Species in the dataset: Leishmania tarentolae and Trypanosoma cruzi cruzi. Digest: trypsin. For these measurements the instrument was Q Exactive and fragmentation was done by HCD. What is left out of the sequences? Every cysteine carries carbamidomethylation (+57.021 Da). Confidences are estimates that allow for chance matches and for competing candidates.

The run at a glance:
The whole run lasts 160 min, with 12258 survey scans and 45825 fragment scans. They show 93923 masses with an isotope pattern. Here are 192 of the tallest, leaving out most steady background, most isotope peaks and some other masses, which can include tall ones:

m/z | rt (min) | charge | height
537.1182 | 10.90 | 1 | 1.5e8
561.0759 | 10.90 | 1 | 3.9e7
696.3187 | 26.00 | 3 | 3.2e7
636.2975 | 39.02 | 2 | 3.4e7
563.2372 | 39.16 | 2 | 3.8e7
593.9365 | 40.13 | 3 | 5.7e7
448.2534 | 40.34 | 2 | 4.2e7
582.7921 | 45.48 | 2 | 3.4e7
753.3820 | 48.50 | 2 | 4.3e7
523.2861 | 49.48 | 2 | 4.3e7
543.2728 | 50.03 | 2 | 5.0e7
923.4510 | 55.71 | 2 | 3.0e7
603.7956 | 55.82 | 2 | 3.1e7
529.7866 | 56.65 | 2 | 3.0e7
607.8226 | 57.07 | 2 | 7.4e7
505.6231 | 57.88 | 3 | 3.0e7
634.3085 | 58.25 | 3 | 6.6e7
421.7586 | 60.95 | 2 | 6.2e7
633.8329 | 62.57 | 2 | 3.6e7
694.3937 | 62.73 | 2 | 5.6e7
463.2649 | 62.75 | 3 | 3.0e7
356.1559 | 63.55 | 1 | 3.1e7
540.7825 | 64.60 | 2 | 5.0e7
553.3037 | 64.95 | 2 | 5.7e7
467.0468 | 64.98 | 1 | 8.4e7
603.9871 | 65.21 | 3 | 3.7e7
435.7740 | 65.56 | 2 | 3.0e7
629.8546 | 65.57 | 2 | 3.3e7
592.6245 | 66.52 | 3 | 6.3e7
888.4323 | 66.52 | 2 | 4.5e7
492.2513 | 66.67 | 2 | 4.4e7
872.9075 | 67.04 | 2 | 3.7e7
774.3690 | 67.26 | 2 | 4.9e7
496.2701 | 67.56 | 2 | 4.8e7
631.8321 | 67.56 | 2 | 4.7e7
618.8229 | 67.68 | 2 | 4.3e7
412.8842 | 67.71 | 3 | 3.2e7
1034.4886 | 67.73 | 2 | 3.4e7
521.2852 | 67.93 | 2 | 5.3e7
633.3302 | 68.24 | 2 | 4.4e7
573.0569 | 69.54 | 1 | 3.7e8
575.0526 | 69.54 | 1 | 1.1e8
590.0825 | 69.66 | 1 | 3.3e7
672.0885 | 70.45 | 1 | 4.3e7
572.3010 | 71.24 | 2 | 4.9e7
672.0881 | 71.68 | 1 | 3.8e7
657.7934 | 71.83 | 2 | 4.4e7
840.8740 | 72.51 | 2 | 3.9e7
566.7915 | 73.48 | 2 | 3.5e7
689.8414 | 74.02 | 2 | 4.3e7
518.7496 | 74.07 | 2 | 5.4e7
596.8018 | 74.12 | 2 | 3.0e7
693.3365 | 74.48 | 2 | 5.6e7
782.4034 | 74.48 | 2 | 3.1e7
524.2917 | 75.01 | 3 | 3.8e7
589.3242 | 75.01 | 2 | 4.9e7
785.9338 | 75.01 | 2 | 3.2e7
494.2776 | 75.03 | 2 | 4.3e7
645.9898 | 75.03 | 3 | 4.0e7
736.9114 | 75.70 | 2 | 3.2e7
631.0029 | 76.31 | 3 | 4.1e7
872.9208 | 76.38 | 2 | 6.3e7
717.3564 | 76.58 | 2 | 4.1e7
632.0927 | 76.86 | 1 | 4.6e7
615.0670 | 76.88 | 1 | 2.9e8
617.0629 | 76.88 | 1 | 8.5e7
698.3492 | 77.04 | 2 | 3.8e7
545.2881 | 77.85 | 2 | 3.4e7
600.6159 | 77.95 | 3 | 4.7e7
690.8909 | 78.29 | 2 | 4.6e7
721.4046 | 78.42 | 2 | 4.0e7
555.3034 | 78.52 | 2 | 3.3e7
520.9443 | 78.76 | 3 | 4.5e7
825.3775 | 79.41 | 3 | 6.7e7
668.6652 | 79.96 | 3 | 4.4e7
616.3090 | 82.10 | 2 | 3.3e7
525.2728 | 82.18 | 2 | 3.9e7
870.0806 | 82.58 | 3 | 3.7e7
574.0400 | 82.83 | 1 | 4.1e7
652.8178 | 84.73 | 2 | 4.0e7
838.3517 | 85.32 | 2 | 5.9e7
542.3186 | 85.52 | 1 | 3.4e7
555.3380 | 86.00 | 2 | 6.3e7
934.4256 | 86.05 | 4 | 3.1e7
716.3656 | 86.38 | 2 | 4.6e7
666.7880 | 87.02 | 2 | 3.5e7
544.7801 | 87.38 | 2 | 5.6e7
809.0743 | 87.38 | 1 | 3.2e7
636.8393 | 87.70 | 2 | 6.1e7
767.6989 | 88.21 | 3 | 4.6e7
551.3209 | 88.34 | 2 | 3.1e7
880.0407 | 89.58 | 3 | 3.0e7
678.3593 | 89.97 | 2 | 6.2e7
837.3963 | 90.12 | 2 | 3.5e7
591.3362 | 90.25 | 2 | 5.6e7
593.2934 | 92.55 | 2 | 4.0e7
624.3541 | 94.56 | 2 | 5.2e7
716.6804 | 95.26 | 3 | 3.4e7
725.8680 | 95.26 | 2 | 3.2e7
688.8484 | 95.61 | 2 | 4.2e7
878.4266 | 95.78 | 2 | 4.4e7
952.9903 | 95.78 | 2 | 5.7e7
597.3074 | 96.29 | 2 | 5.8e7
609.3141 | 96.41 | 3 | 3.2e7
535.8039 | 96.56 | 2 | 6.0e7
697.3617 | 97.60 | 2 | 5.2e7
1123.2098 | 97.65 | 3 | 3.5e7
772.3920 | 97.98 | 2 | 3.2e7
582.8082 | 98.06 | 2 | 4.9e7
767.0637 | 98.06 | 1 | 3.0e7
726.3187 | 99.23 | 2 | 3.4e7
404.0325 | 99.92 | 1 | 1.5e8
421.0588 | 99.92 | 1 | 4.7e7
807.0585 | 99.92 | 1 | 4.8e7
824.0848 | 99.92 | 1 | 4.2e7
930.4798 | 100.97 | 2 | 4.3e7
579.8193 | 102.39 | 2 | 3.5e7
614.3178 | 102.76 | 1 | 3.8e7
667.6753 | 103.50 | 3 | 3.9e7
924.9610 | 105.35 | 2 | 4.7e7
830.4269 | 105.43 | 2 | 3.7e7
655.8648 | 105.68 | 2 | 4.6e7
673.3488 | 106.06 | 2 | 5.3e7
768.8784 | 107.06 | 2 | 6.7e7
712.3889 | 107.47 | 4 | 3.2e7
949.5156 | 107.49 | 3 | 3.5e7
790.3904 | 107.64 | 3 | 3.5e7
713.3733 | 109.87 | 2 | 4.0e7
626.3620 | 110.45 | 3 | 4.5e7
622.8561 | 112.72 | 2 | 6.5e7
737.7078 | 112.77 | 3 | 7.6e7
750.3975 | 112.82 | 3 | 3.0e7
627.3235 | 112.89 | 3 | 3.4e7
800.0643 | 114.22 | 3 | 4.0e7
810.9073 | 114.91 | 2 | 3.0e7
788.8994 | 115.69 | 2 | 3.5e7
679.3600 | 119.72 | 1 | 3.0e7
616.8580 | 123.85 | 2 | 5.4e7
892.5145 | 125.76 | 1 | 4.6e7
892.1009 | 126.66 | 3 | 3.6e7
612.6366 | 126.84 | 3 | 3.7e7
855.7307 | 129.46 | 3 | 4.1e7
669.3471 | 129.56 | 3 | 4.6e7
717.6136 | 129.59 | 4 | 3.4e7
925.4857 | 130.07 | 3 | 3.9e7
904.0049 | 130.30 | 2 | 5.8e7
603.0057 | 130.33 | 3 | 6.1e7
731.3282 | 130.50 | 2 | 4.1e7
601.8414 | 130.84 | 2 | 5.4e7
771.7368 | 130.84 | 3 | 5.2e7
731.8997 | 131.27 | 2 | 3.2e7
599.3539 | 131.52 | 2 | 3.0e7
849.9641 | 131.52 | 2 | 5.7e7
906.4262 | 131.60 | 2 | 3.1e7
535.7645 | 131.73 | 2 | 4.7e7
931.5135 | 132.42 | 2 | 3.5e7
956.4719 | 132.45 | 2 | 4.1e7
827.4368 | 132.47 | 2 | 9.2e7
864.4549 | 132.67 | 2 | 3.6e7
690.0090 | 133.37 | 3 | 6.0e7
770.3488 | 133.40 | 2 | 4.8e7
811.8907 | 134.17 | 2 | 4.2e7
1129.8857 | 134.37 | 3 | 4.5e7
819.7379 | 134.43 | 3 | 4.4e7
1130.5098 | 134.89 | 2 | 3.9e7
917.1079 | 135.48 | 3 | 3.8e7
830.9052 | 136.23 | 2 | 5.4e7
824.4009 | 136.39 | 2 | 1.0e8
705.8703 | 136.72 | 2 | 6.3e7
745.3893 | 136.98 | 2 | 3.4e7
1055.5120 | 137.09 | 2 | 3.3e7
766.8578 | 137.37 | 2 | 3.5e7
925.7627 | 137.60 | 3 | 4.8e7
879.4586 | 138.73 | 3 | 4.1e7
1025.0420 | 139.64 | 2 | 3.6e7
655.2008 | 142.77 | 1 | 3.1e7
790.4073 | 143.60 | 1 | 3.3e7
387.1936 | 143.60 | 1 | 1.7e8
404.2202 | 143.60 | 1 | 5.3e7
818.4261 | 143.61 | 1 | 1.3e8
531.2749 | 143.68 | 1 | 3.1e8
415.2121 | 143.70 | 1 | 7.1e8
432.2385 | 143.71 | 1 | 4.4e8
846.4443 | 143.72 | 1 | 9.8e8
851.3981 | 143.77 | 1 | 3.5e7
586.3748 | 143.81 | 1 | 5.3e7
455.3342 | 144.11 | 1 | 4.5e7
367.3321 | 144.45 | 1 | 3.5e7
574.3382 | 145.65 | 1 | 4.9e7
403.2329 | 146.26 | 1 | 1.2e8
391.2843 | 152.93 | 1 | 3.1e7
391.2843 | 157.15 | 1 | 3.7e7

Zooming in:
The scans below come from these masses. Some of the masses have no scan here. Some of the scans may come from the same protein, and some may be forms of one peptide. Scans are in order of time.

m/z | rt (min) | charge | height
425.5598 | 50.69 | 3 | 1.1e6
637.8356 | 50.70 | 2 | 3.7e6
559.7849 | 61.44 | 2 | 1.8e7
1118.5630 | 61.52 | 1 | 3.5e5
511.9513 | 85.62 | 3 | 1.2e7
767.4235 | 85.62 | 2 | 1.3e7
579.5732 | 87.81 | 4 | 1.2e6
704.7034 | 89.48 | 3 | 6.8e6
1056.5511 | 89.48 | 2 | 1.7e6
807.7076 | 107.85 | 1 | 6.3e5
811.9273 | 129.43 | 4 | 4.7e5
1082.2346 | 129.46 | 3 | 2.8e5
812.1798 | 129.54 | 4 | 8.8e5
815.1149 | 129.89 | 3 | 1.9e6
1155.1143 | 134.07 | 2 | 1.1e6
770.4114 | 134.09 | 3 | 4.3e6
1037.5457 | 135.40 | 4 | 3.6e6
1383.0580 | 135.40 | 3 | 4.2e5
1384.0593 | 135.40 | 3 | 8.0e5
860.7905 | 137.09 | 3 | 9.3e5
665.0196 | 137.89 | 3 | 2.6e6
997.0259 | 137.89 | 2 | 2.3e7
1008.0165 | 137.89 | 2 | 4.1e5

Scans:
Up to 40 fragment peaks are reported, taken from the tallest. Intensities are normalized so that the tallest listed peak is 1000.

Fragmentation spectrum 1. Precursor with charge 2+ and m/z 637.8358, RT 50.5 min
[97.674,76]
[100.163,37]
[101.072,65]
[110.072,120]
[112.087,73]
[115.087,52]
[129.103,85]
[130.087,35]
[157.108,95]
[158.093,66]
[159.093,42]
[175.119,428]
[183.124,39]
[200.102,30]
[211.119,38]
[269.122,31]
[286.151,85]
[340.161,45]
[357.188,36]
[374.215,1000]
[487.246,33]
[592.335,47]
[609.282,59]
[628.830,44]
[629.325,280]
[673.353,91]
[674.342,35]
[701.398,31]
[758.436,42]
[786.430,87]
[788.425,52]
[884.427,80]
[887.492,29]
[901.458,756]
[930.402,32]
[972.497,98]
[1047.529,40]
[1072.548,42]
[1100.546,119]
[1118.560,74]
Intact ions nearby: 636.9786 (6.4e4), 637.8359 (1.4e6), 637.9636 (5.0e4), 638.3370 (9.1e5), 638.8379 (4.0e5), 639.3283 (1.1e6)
Ranking: {"RACVSVLDAQR": "very strong, 99%"}
Annotated peaks: imm. Q 101.072, imm. R-NH3 112.087, y1-H2O 157.108, y1-NH3 158.093, y1 175.119, int(AQ) 200.102, b2-NH3 211.119, y2-NH3 286.151, y3-NH3 357.188, y3 374.215, b4 487.246, parent-H2O^2+ 628.830, parent-NH3^2+ 629.325, b6 673.353, y6 701.398, a7 758.436, b7 786.430, y7 788.425, b8-NH3 884.427, y8 887.492, b8 901.458, b9 972.497, y9 1047.529, b10 1100.546, y10 1118.560

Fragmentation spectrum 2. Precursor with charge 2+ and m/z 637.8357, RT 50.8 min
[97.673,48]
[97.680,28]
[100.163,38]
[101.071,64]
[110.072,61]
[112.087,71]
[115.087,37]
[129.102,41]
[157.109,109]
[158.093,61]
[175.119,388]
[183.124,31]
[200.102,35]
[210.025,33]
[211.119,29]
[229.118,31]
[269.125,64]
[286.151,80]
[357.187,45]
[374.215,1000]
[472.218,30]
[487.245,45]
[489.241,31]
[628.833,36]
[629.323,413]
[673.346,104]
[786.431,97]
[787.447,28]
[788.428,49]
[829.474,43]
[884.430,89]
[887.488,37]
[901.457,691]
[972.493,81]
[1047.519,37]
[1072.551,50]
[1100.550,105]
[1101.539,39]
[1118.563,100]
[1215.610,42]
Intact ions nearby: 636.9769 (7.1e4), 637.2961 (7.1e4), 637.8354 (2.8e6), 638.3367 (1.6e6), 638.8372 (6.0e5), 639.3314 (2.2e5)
Same precursor as scan 1 and at about the same time. The peaks in common include scan 1's b9, b10, y1, y3, y7, y8, y9 and y10.
Ranking: {"RACVSVLDAQR": "very strong, 99%"}
Annotated peaks: imm. Q 101.071, imm. R-NH3 112.087, y1-H2O 157.109, y1-NH3 158.093, y1 175.119, int(AQ) 200.102, b2-NH3 211.119, int(LD) 229.118, y2-NH3 286.151, y3-NH3 357.187, y3 374.215, y4-NH3 472.218, b4 487.245, y4 489.241, parent-H2O^2+ 628.833, parent-NH3^2+ 629.323, b6 673.346, b7 786.431, y7 788.428, b8-NH3 884.430, y8 887.488, b8 901.457, b9 972.493, y9 1047.519, a10 1072.551, b10 1100.550, y10-NH3 1101.539, y10 1118.563

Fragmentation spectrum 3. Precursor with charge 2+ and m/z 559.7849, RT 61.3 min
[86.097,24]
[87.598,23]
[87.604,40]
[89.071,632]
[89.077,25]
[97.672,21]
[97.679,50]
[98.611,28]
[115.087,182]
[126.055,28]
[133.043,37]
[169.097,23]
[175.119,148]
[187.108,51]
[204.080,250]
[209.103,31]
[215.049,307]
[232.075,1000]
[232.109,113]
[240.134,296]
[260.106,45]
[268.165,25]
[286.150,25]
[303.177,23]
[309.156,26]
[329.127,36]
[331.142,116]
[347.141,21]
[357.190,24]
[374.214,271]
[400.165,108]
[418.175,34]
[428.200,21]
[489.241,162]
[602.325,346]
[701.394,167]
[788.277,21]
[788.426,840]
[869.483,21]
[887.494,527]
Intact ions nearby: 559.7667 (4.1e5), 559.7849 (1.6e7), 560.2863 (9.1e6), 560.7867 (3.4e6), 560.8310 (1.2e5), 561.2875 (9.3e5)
Against scan 2, this peptide measures about 156.10 Da lighter. Recurring here: scan 2's y1, y3, y4, y7 and y8. Shifted by that mass: that scan's b4 to 331.142 (b3 here).
Ranking: {"ACVSVLDAQR": "very strong, 99%"}
Annotated peaks: imm. L/I 86.097, imm. C(cam) 133.043, int(VS-H2O) 169.097, y1 175.119, int(VS) 187.108, a2 204.080, b2 232.075, int(CV) 260.106, y2-NH3 286.150, y2 303.177, int(CVS-H2O) 329.127, b3 331.142, int(CVS) 347.141, y3-NH3 357.190, y3 374.214, b4-H2O 400.165, b4 418.175, y4 489.241, y5 602.325, y6 701.394, y7 788.426, y8-H2O 869.483, y8 887.494

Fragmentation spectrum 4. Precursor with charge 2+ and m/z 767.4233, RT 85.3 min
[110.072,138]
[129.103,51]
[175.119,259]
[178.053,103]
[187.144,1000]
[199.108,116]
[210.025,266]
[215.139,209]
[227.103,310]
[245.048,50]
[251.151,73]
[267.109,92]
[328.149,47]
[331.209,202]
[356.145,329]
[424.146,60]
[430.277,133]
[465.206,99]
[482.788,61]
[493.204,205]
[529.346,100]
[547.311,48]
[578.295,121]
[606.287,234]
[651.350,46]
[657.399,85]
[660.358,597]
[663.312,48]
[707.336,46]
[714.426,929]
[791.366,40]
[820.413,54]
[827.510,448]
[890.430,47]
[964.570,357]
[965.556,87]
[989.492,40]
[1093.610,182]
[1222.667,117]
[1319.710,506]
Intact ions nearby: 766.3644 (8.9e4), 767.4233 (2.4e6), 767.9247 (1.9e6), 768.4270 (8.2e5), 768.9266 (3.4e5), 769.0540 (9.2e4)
Ranking: {"TLPEEHLGQVVGVR": "very strong, 99%"}
Annotated peaks: imm. H 110.072, y1 175.119, a2 187.144, int(PE-CO) 199.108, b2 215.139, int(PE) 227.103, int(HL) 251.151, int(EH) 267.109, y3 331.209, int(PEE) 356.145, y4 430.277, y9^2+ 482.788, int(PEEH) 493.204, y5 529.346, y10^2+ 547.311, int(PEEHL) 606.287, y12-H2O^2+ 651.350, y6 657.399, y12^2+ 660.358, int(PEEHLG) 663.312, b6 707.336, y7 714.426, b7 820.413, y8 827.510, y9 964.570, y10 1093.610, y12 1319.710

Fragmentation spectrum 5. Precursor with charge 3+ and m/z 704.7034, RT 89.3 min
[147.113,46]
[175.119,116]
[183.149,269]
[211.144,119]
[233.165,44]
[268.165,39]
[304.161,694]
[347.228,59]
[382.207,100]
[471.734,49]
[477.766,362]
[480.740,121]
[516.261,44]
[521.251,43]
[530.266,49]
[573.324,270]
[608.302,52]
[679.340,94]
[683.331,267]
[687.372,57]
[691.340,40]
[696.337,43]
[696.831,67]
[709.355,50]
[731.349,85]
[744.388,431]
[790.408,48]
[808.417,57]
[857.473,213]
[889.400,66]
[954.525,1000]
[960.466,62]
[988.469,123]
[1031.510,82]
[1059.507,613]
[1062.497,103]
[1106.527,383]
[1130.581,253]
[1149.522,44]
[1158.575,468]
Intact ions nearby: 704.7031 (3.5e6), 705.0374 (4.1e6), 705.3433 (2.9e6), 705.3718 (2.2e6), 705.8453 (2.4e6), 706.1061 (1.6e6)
Ranking: {"GGSSELDRSVAVPLGNPETVK": "very strong, 99%"}
Annotated peaks: y1 147.113, int(PL-CO) 183.149, int(PL) 211.144, int(AVP) 268.165, y3 347.228, int(PLGN) 382.207, y9^2+ 477.766, b11-H2O^2+ 521.251, y5 573.324, int(PLGNPE) 608.302, y6 687.372, y7 744.388, y8 857.473, b9 889.400, y9 954.525, b10 988.469, a11 1031.510, b11 1059.507, a12 1130.581, b12 1158.575

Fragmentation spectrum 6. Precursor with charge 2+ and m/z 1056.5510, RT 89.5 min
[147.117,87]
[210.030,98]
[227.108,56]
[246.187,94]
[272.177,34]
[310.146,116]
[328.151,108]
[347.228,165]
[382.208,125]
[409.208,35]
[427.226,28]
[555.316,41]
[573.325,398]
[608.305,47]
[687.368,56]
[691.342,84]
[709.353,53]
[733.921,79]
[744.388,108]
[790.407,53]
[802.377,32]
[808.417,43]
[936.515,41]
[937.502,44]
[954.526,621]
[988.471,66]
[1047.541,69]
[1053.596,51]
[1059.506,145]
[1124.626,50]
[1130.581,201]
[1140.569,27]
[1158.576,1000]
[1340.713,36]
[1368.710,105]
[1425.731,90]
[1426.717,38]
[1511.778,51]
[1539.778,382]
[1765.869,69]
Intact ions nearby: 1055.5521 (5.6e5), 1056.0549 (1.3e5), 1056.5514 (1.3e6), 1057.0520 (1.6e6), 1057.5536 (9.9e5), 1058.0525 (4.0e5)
Same neutral mass as scan 5, at another charge and at about the same time. Shared peaks include that scan's b10, b11, b12, y3, y5, y6, y7 and y9.
Ranking: {"GGSSELDRSVAVPLGNPETVK": "strong, 90%"}
Annotated peaks: int(PET) 328.151, y3 347.228, int(PLGN) 382.208, y5-H2O 555.316, y5 573.325, int(PLGNPE) 608.305, y6 687.368, y14^2+ 733.921, y7 744.388, b8 802.377, y9-H2O 936.515, y9-NH3 937.502, y9 954.526, b10 988.471, parent-H2O^2+ 1047.541, y10 1053.596, b11 1059.506, y11 1124.626, a12 1130.581, b12-H2O 1140.569, b12 1158.576, a14 1340.713, b14 1368.710, b15 1425.731, a16 1511.778, b16 1539.778, b18 1765.869

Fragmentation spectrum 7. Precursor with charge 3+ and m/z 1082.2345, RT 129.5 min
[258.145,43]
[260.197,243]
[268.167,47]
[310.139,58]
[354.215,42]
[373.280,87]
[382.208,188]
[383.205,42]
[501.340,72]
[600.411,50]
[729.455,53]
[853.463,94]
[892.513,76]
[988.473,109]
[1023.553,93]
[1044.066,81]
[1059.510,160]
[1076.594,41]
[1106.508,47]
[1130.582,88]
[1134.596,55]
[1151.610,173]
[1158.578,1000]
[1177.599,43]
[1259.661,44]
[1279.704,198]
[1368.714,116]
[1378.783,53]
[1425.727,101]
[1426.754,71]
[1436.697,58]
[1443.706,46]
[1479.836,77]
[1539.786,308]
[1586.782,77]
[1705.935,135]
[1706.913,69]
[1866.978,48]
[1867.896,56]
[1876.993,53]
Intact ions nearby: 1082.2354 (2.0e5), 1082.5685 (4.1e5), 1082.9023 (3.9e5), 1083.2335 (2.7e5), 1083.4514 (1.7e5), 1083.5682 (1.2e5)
Compared with scan 5, this peptide measures about 1132.59 Da heavier. Shared peaks include scan 5's b10, b11 and b12. Shifted by that mass, divided by the ion's charge: scan 5's y1 to 1279.704 (y10 here), y3 to 1479.836 (y12 here), y5 to 1705.935 (y14 here), y7 to 1876.993 (y16 here), y9^2+ to 1044.066 (y18^2+ here).
Ranking: {"GGSSELDRSVAVPLGNPETVKQMYEVQILK": "very strong, 99%"}
Annotated peaks: int(SVA) 258.145, y2 260.197, int(AVP) 268.167, y3 373.280, int(PLGN) 382.208, y4 501.340, y5 600.411, y6 729.455, y14^2+ 853.463, y7 892.513, b10 988.473, y8 1023.553, y18^2+ 1044.066, b11 1059.510, a12 1130.582, y9-NH3 1134.596, y9 1151.610, b12 1158.578, y10 1279.704, b14 1368.714, y11 1378.783, b15 1425.727, b27^2+ 1436.697, y12 1479.836, b16 1539.786, y14 1705.935, y16 1876.993

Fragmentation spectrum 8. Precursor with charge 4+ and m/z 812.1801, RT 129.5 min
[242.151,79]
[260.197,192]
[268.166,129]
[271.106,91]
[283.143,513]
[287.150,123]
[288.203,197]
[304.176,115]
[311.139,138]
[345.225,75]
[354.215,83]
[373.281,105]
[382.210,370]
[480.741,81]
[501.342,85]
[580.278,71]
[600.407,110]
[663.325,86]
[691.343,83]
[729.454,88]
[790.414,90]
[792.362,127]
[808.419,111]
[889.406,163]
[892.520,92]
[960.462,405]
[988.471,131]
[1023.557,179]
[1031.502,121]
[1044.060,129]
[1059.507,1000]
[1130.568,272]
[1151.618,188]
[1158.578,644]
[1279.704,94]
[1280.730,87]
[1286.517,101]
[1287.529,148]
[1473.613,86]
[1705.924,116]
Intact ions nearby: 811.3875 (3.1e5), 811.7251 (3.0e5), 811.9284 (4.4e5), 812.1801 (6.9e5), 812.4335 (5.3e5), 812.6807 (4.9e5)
Ranking: {"GGSSELDRSVAVPLGNPETVKQMYEVQILK with an M+1 precursor": "strong, 90%"}
Annotated peaks: int(QI) 242.151, y2 260.197, int(AVP) 268.166, b4-H2O 271.106, y3 373.281, int(PLGN) 382.210, y4 501.342, y5 600.407, y6 729.454, b9 889.406, y7 892.520, b10 988.471, y8 1023.557, y18^2+ 1044.060, b11 1059.507, y9 1151.618, b12 1158.578, y10 1279.704, y14 1705.924

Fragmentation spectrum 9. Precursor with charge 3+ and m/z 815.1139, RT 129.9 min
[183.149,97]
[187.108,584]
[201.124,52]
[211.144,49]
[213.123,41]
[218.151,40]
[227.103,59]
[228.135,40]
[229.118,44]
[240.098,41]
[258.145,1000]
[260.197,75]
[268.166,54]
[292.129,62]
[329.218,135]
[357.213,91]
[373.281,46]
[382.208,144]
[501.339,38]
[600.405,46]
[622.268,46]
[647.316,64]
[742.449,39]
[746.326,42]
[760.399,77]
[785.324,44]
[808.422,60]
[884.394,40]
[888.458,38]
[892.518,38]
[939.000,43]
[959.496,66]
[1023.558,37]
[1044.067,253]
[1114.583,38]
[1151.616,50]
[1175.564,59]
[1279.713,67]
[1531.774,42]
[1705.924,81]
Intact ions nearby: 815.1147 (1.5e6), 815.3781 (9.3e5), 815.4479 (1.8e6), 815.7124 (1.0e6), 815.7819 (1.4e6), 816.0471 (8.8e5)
Relative to scan 7, this peptide measures about 801.36 Da lighter. The peaks in common include scan 7's y4, y5, y7, y8, y9, y10, y14 and y18^2+. Shifted by that mass: scan 7's b10 to 187.108 (b2 here), b11 to 258.145 (b3 here), b12 to 357.213 (b4 here).
Ranking: {"SVAVPLGNPETVKQMYEVQILK": "very strong, 99%"}
Annotated peaks: int(PL-CO) 183.149, b2 187.108, int(TV) 201.124, int(PL) 211.144, int(PE) 227.103, int(VQ) 228.135, int(EV) 229.118, b3 258.145, y2 260.197, int(AVP) 268.166, a4 329.218, b4 357.213, y3 373.281, int(PLGN) 382.208, y4 501.339, y5 600.405, y7 892.518, y16^2+ 939.000, y8 1023.558, y18^2+ 1044.067, y9 1151.616, y10 1279.713, y14 1705.924
Looks chimeric with: AMYQQYVQQESEAQLNEWAK, 3+, precursor 815.38. Ions: y2 218.151, b5 622.268, y5 647.316, y6 760.399, b7 884.394, y7 888.458, y8 959.496, y10 1175.564

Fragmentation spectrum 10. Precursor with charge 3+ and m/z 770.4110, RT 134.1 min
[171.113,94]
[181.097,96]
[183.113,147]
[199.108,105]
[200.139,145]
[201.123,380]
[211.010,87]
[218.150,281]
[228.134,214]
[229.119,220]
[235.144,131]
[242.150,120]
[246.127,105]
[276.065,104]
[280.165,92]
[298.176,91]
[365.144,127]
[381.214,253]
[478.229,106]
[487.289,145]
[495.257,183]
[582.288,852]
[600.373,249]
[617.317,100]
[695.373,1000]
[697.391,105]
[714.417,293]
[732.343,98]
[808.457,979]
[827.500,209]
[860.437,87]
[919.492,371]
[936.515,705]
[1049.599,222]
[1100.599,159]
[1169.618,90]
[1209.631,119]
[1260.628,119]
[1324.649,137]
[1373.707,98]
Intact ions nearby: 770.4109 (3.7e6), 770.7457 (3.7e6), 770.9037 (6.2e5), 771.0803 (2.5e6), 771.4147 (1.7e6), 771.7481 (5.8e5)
Ranking: {"TSKGLLNLGTDCLQLLSNYAK": "very strong, 99%"}
Annotated peaks: int(GL) 171.113, y2-H2O 200.139, y2-NH3 201.123, y2 218.150, int(LN) 228.134, b5-H2O^2+ 235.144, int(LQ) 242.150, int(DC) 276.065, int(SNY) 365.144, y3 381.214, y4-NH3 478.229, b5 487.289, y4 495.257, y5 582.288, b6 600.373, y6 695.373, b7-NH3 697.391, b7 714.417, y7 808.457, b8 827.500, y8-NH3 919.492, y8 936.515, y9 1049.599, b11 1100.599, y10 1209.631, b12 1260.628, y11 1324.649, b13 1373.707

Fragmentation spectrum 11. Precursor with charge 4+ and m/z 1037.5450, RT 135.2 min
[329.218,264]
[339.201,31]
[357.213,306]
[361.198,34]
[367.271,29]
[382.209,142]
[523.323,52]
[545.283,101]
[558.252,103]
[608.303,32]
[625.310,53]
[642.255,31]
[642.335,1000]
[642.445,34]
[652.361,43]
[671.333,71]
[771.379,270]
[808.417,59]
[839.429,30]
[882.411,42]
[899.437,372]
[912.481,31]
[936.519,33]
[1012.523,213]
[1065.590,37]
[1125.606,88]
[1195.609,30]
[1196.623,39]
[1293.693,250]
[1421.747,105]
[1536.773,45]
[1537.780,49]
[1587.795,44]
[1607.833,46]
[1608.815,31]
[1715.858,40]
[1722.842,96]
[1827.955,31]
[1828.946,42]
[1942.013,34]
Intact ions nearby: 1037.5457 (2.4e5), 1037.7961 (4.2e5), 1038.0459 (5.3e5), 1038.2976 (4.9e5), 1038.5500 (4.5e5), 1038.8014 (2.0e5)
Ranking: {"SVAVPLGNPETVKQMYEVQILKDADGAPALLQEPPSWR": "strong, 90%"}
Annotated peaks: a4 329.218, b4-H2O 339.201, b4 357.213, y2 361.198, int(PLGN) 382.209, int(PALLQ) 523.323, y4 545.283, int(PLGNPE) 608.303, y5-NH3 625.310, y5 642.335, y6 771.379, y7-NH3 882.411, y7 899.437, y8 1012.523, y9 1125.606, y11 1293.693, y13 1421.747, y14 1536.773, y14 isotope 1537.780, y16 1722.842

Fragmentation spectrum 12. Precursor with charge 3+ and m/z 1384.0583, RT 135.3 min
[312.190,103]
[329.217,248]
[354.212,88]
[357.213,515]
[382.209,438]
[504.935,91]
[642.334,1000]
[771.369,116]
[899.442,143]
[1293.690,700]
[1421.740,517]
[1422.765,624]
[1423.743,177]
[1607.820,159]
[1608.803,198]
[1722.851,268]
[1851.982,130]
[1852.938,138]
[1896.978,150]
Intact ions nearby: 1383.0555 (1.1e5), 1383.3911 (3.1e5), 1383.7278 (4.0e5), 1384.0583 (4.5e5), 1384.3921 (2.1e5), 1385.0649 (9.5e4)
Ranking: {"SVAVPLGNPETVKQMYEVQILKDADGAPALLQEPPSWR with an M+3 precursor": "weak, 55%", "something unlisted": "weak, 45%"}
Annotated peaks: a4 329.217, b4 357.213, int(PLGN) 382.209, y5 642.334, y6 771.369, y7 899.442, y11 1293.690, y13 1421.740, y15 1607.820, y16 1722.851

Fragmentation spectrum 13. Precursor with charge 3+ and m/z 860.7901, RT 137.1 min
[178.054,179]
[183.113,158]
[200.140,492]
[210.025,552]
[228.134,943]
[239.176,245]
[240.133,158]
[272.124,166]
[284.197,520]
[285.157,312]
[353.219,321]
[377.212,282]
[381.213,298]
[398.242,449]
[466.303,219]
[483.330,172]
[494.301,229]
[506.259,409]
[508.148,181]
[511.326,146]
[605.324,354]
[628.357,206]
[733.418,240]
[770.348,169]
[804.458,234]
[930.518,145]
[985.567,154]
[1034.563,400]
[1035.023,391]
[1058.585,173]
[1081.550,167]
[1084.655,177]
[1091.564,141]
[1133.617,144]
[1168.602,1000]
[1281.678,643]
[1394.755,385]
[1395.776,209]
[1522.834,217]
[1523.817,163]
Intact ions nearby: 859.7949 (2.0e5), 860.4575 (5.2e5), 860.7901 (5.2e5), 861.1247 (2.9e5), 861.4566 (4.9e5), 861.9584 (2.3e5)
Ranking: {"GLLNLGTDCLQLLSNYAKVETTR with an M+1 precursor": "very strong, 99%"}
Annotated peaks: int(AK) 200.140, int(LN) 228.134, b3 284.197, int(NLG) 285.157, y3 377.212, b4-NH3 381.213, b4 398.242, a5 483.330, b5-NH3 494.301, y4 506.259, b5 511.326, y5 605.324, y6 733.418, y7 804.458, y18^2+ 1035.023, y9 1081.550, y19^2+ 1091.564, y10 1168.602, y11 1281.678, y12 1394.755, y13 1522.834

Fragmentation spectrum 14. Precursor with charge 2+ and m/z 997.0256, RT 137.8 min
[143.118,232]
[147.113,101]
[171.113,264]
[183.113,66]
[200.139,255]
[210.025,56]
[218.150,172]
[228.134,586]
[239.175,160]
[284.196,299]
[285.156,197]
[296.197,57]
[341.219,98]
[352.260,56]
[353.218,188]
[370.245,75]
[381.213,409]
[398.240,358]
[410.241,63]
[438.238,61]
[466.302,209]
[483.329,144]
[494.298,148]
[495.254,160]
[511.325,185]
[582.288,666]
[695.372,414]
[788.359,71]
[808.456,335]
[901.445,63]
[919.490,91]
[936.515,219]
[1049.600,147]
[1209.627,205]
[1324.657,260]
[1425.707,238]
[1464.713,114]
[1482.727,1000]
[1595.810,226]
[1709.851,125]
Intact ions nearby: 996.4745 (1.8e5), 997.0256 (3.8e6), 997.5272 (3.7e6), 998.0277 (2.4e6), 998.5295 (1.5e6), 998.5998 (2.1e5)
Against scan 10, this peptide measures about 316.17 Da lighter. The peaks in common include that scan's y4, y5, y6, y7, y8, y9, y10 and y11. Moved by the same mass: scan 10's b5 to 171.113 (b2 here), b6 to 284.196 (b3 here), b7 to 398.240 (b4 here), b8 to 511.325 (b5 here).
Ranking: {"GLLNLGTDCLQLLSNYAK": "very strong, 99%"}
Annotated peaks: a2 143.118, y1 147.113, b2 171.113, y2-H2O 200.139, y2 218.150, int(LN) 228.134, b3 284.196, int(NLG) 285.156, int(LLN) 341.219, a4 370.245, y3 381.213, b4 398.240, a5 483.329, b5-NH3 494.298, y4 495.254, b5 511.325, y5 582.288, y6 695.372, y7 808.456, y8-NH3 919.490, y8 936.515, y9 1049.600, y10 1209.627, y11 1324.657, y12 1425.707, y13-H2O 1464.713, y13 1482.727, y14 1595.810, y15 1709.851

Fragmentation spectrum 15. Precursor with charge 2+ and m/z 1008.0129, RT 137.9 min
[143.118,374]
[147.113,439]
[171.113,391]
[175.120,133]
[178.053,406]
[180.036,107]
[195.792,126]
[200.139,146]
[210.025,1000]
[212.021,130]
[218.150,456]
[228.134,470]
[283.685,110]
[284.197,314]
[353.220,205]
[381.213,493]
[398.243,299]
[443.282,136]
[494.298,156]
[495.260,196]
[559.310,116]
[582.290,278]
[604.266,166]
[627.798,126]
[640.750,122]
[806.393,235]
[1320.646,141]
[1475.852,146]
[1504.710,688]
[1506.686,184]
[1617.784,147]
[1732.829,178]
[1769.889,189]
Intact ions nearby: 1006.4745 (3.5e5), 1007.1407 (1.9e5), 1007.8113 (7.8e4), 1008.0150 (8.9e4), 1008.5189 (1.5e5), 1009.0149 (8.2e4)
Compared with scan 14, the neutral mass is about 21.97 Da heavier. Shared peaks include scan 14's b2, b3, b4, y1, y2, y3, y4 and y5. Shifted by that mass: that scan's y13 to 1504.710, y14 to 1617.784.
Ranking: {"GLLNLGTDCLQLLSNYAK, carrying a sodium ion in place of a proton (+21.982 Da) at an undetermined site": "strong, 90%"}
Annotated peaks: a2 143.118, y1 147.113, b2 171.113, y2-H2O 200.139, y2 218.150, int(LN) 228.134, b3 284.197, y3 381.213, b4 398.243, b5-NH3 494.298, y4 495.260, y5 582.290, b8 806.393, b12 1320.646, y13 1504.710, y14 1617.784

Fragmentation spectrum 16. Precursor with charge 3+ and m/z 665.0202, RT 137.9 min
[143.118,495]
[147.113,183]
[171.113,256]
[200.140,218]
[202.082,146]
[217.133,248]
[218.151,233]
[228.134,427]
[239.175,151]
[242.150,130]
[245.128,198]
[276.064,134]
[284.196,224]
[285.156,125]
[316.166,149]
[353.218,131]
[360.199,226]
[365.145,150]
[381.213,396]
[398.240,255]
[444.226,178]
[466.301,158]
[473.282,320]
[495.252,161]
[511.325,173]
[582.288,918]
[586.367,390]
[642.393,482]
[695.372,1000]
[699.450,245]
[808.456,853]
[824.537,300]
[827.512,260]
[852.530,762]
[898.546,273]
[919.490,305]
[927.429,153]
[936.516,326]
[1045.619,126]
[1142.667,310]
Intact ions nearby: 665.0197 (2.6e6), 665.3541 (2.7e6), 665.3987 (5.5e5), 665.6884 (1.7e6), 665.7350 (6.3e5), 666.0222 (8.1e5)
Same neutral mass as scan 14, at another charge and at about the same time. Shared peaks include that scan's y1, y2, y3, y4, y5, y6, y7 and y8.
Ranking: {"GLLNLGTDCLQLLSNYAK": "very strong, 99%"}
Annotated peaks: a2 143.118, y1 147.113, b2 171.113, y2-H2O 200.140, int(SN) 202.082, y2 218.151, int(LN) 228.134, int(LQ) 242.150, int(DC) 276.064, b3 284.196, int(NLG) 285.156, int(SNY) 365.145, y3 381.213, b4 398.240, y4 495.252, b5 511.325, y5 582.288, y6 695.372, y7 808.456, y8-NH3 919.490, b9-NH3 927.429, y8 936.516
Looks chimeric with: SRVVSLPLPFAQLLLANR, 3+, precursor 665.40. Ions: y3 360.199, y4 473.282, y5 586.367, b6 642.393, y6 699.450, y7 827.512, b8 852.530, y8 898.546, y9 1045.619, y10 1142.667

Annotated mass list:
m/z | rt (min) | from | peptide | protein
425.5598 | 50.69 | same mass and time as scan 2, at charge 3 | RACVSVLDAQR | Uncharacterized protein (A0A640KCQ4)
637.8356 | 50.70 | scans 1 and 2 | RACVSVLDAQR | Uncharacterized protein (A0A640KCQ4)
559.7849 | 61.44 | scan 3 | ACVSVLDAQR | Uncharacterized protein (A0A640KCQ4)
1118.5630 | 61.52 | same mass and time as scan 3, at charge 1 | ACVSVLDAQR | Uncharacterized protein (A0A640KCQ4)
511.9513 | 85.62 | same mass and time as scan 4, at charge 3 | TLPEEHLGQVVGVR | Uncharacterized protein (A0A640KCQ4)
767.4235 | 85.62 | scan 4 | TLPEEHLGQVVGVR | Uncharacterized protein (A0A640KCQ4)
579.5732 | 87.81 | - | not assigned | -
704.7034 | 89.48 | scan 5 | GGSSELDRSVAVPLGNPETVK | Uncharacterized protein (A0A640KCQ4)
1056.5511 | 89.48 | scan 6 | GGSSELDRSVAVPLGNPETVK | Uncharacterized protein (A0A640KCQ4)
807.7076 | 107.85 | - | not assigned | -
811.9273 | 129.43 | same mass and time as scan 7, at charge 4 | GGSSELDRSVAVPLGNPETVKQMYEVQILK | Uncharacterized protein (A0A640KCQ4)
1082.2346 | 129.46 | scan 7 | GGSSELDRSVAVPLGNPETVKQMYEVQILK | Uncharacterized protein (A0A640KCQ4)
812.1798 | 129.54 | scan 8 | GGSSELDRSVAVPLGNPETVKQMYEVQILK with an M+1 precursor | Uncharacterized protein (A0A640KCQ4)
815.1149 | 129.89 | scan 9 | SVAVPLGNPETVKQMYEVQILK | Uncharacterized protein (A0A640KCQ4)
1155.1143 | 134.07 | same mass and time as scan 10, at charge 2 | TSKGLLNLGTDCLQLLSNYAK | Uncharacterized protein (A0A640KCQ4)
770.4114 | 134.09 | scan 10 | TSKGLLNLGTDCLQLLSNYAK | Uncharacterized protein (A0A640KCQ4)
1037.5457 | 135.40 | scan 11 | SVAVPLGNPETVKQMYEVQILKDADGAPALLQEPPSWR | Uncharacterized protein (A0A640KCQ4)
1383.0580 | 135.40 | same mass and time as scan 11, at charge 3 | SVAVPLGNPETVKQMYEVQILKDADGAPALLQEPPSWR | Uncharacterized protein (A0A640KCQ4)
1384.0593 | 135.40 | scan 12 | SVAVPLGNPETVKQMYEVQILKDADGAPALLQEPPSWR with an M+3 precursor (uncertain) | Uncharacterized protein (A0A640KCQ4), if the peptide is right
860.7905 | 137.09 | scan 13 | GLLNLGTDCLQLLSNYAKVETTR with an M+1 precursor | Uncharacterized protein (A0A640KCQ4)
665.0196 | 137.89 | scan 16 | GLLNLGTDCLQLLSNYAK | Uncharacterized protein (A0A640KCQ4)
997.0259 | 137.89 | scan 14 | GLLNLGTDCLQLLSNYAK | Uncharacterized protein (A0A640KCQ4)
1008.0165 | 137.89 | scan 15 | GLLNLGTDCLQLLSNYAK with a sodium ion in place of a proton (+21.982 Da) (unlocalised) | Uncharacterized protein (A0A640KCQ4)

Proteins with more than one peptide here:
- Scans 1, 2, 3, 4, 5, 6, 7, 8, 9, 10, 11, 13, 14, 15 and 16: 10 peptides of Uncharacterized protein (LtaPh_1612200, A0A640KCQ4). These scans cover residues 705-730, 732-756 and 769-814 of its 1813 residues. Scan 12 may belong here too.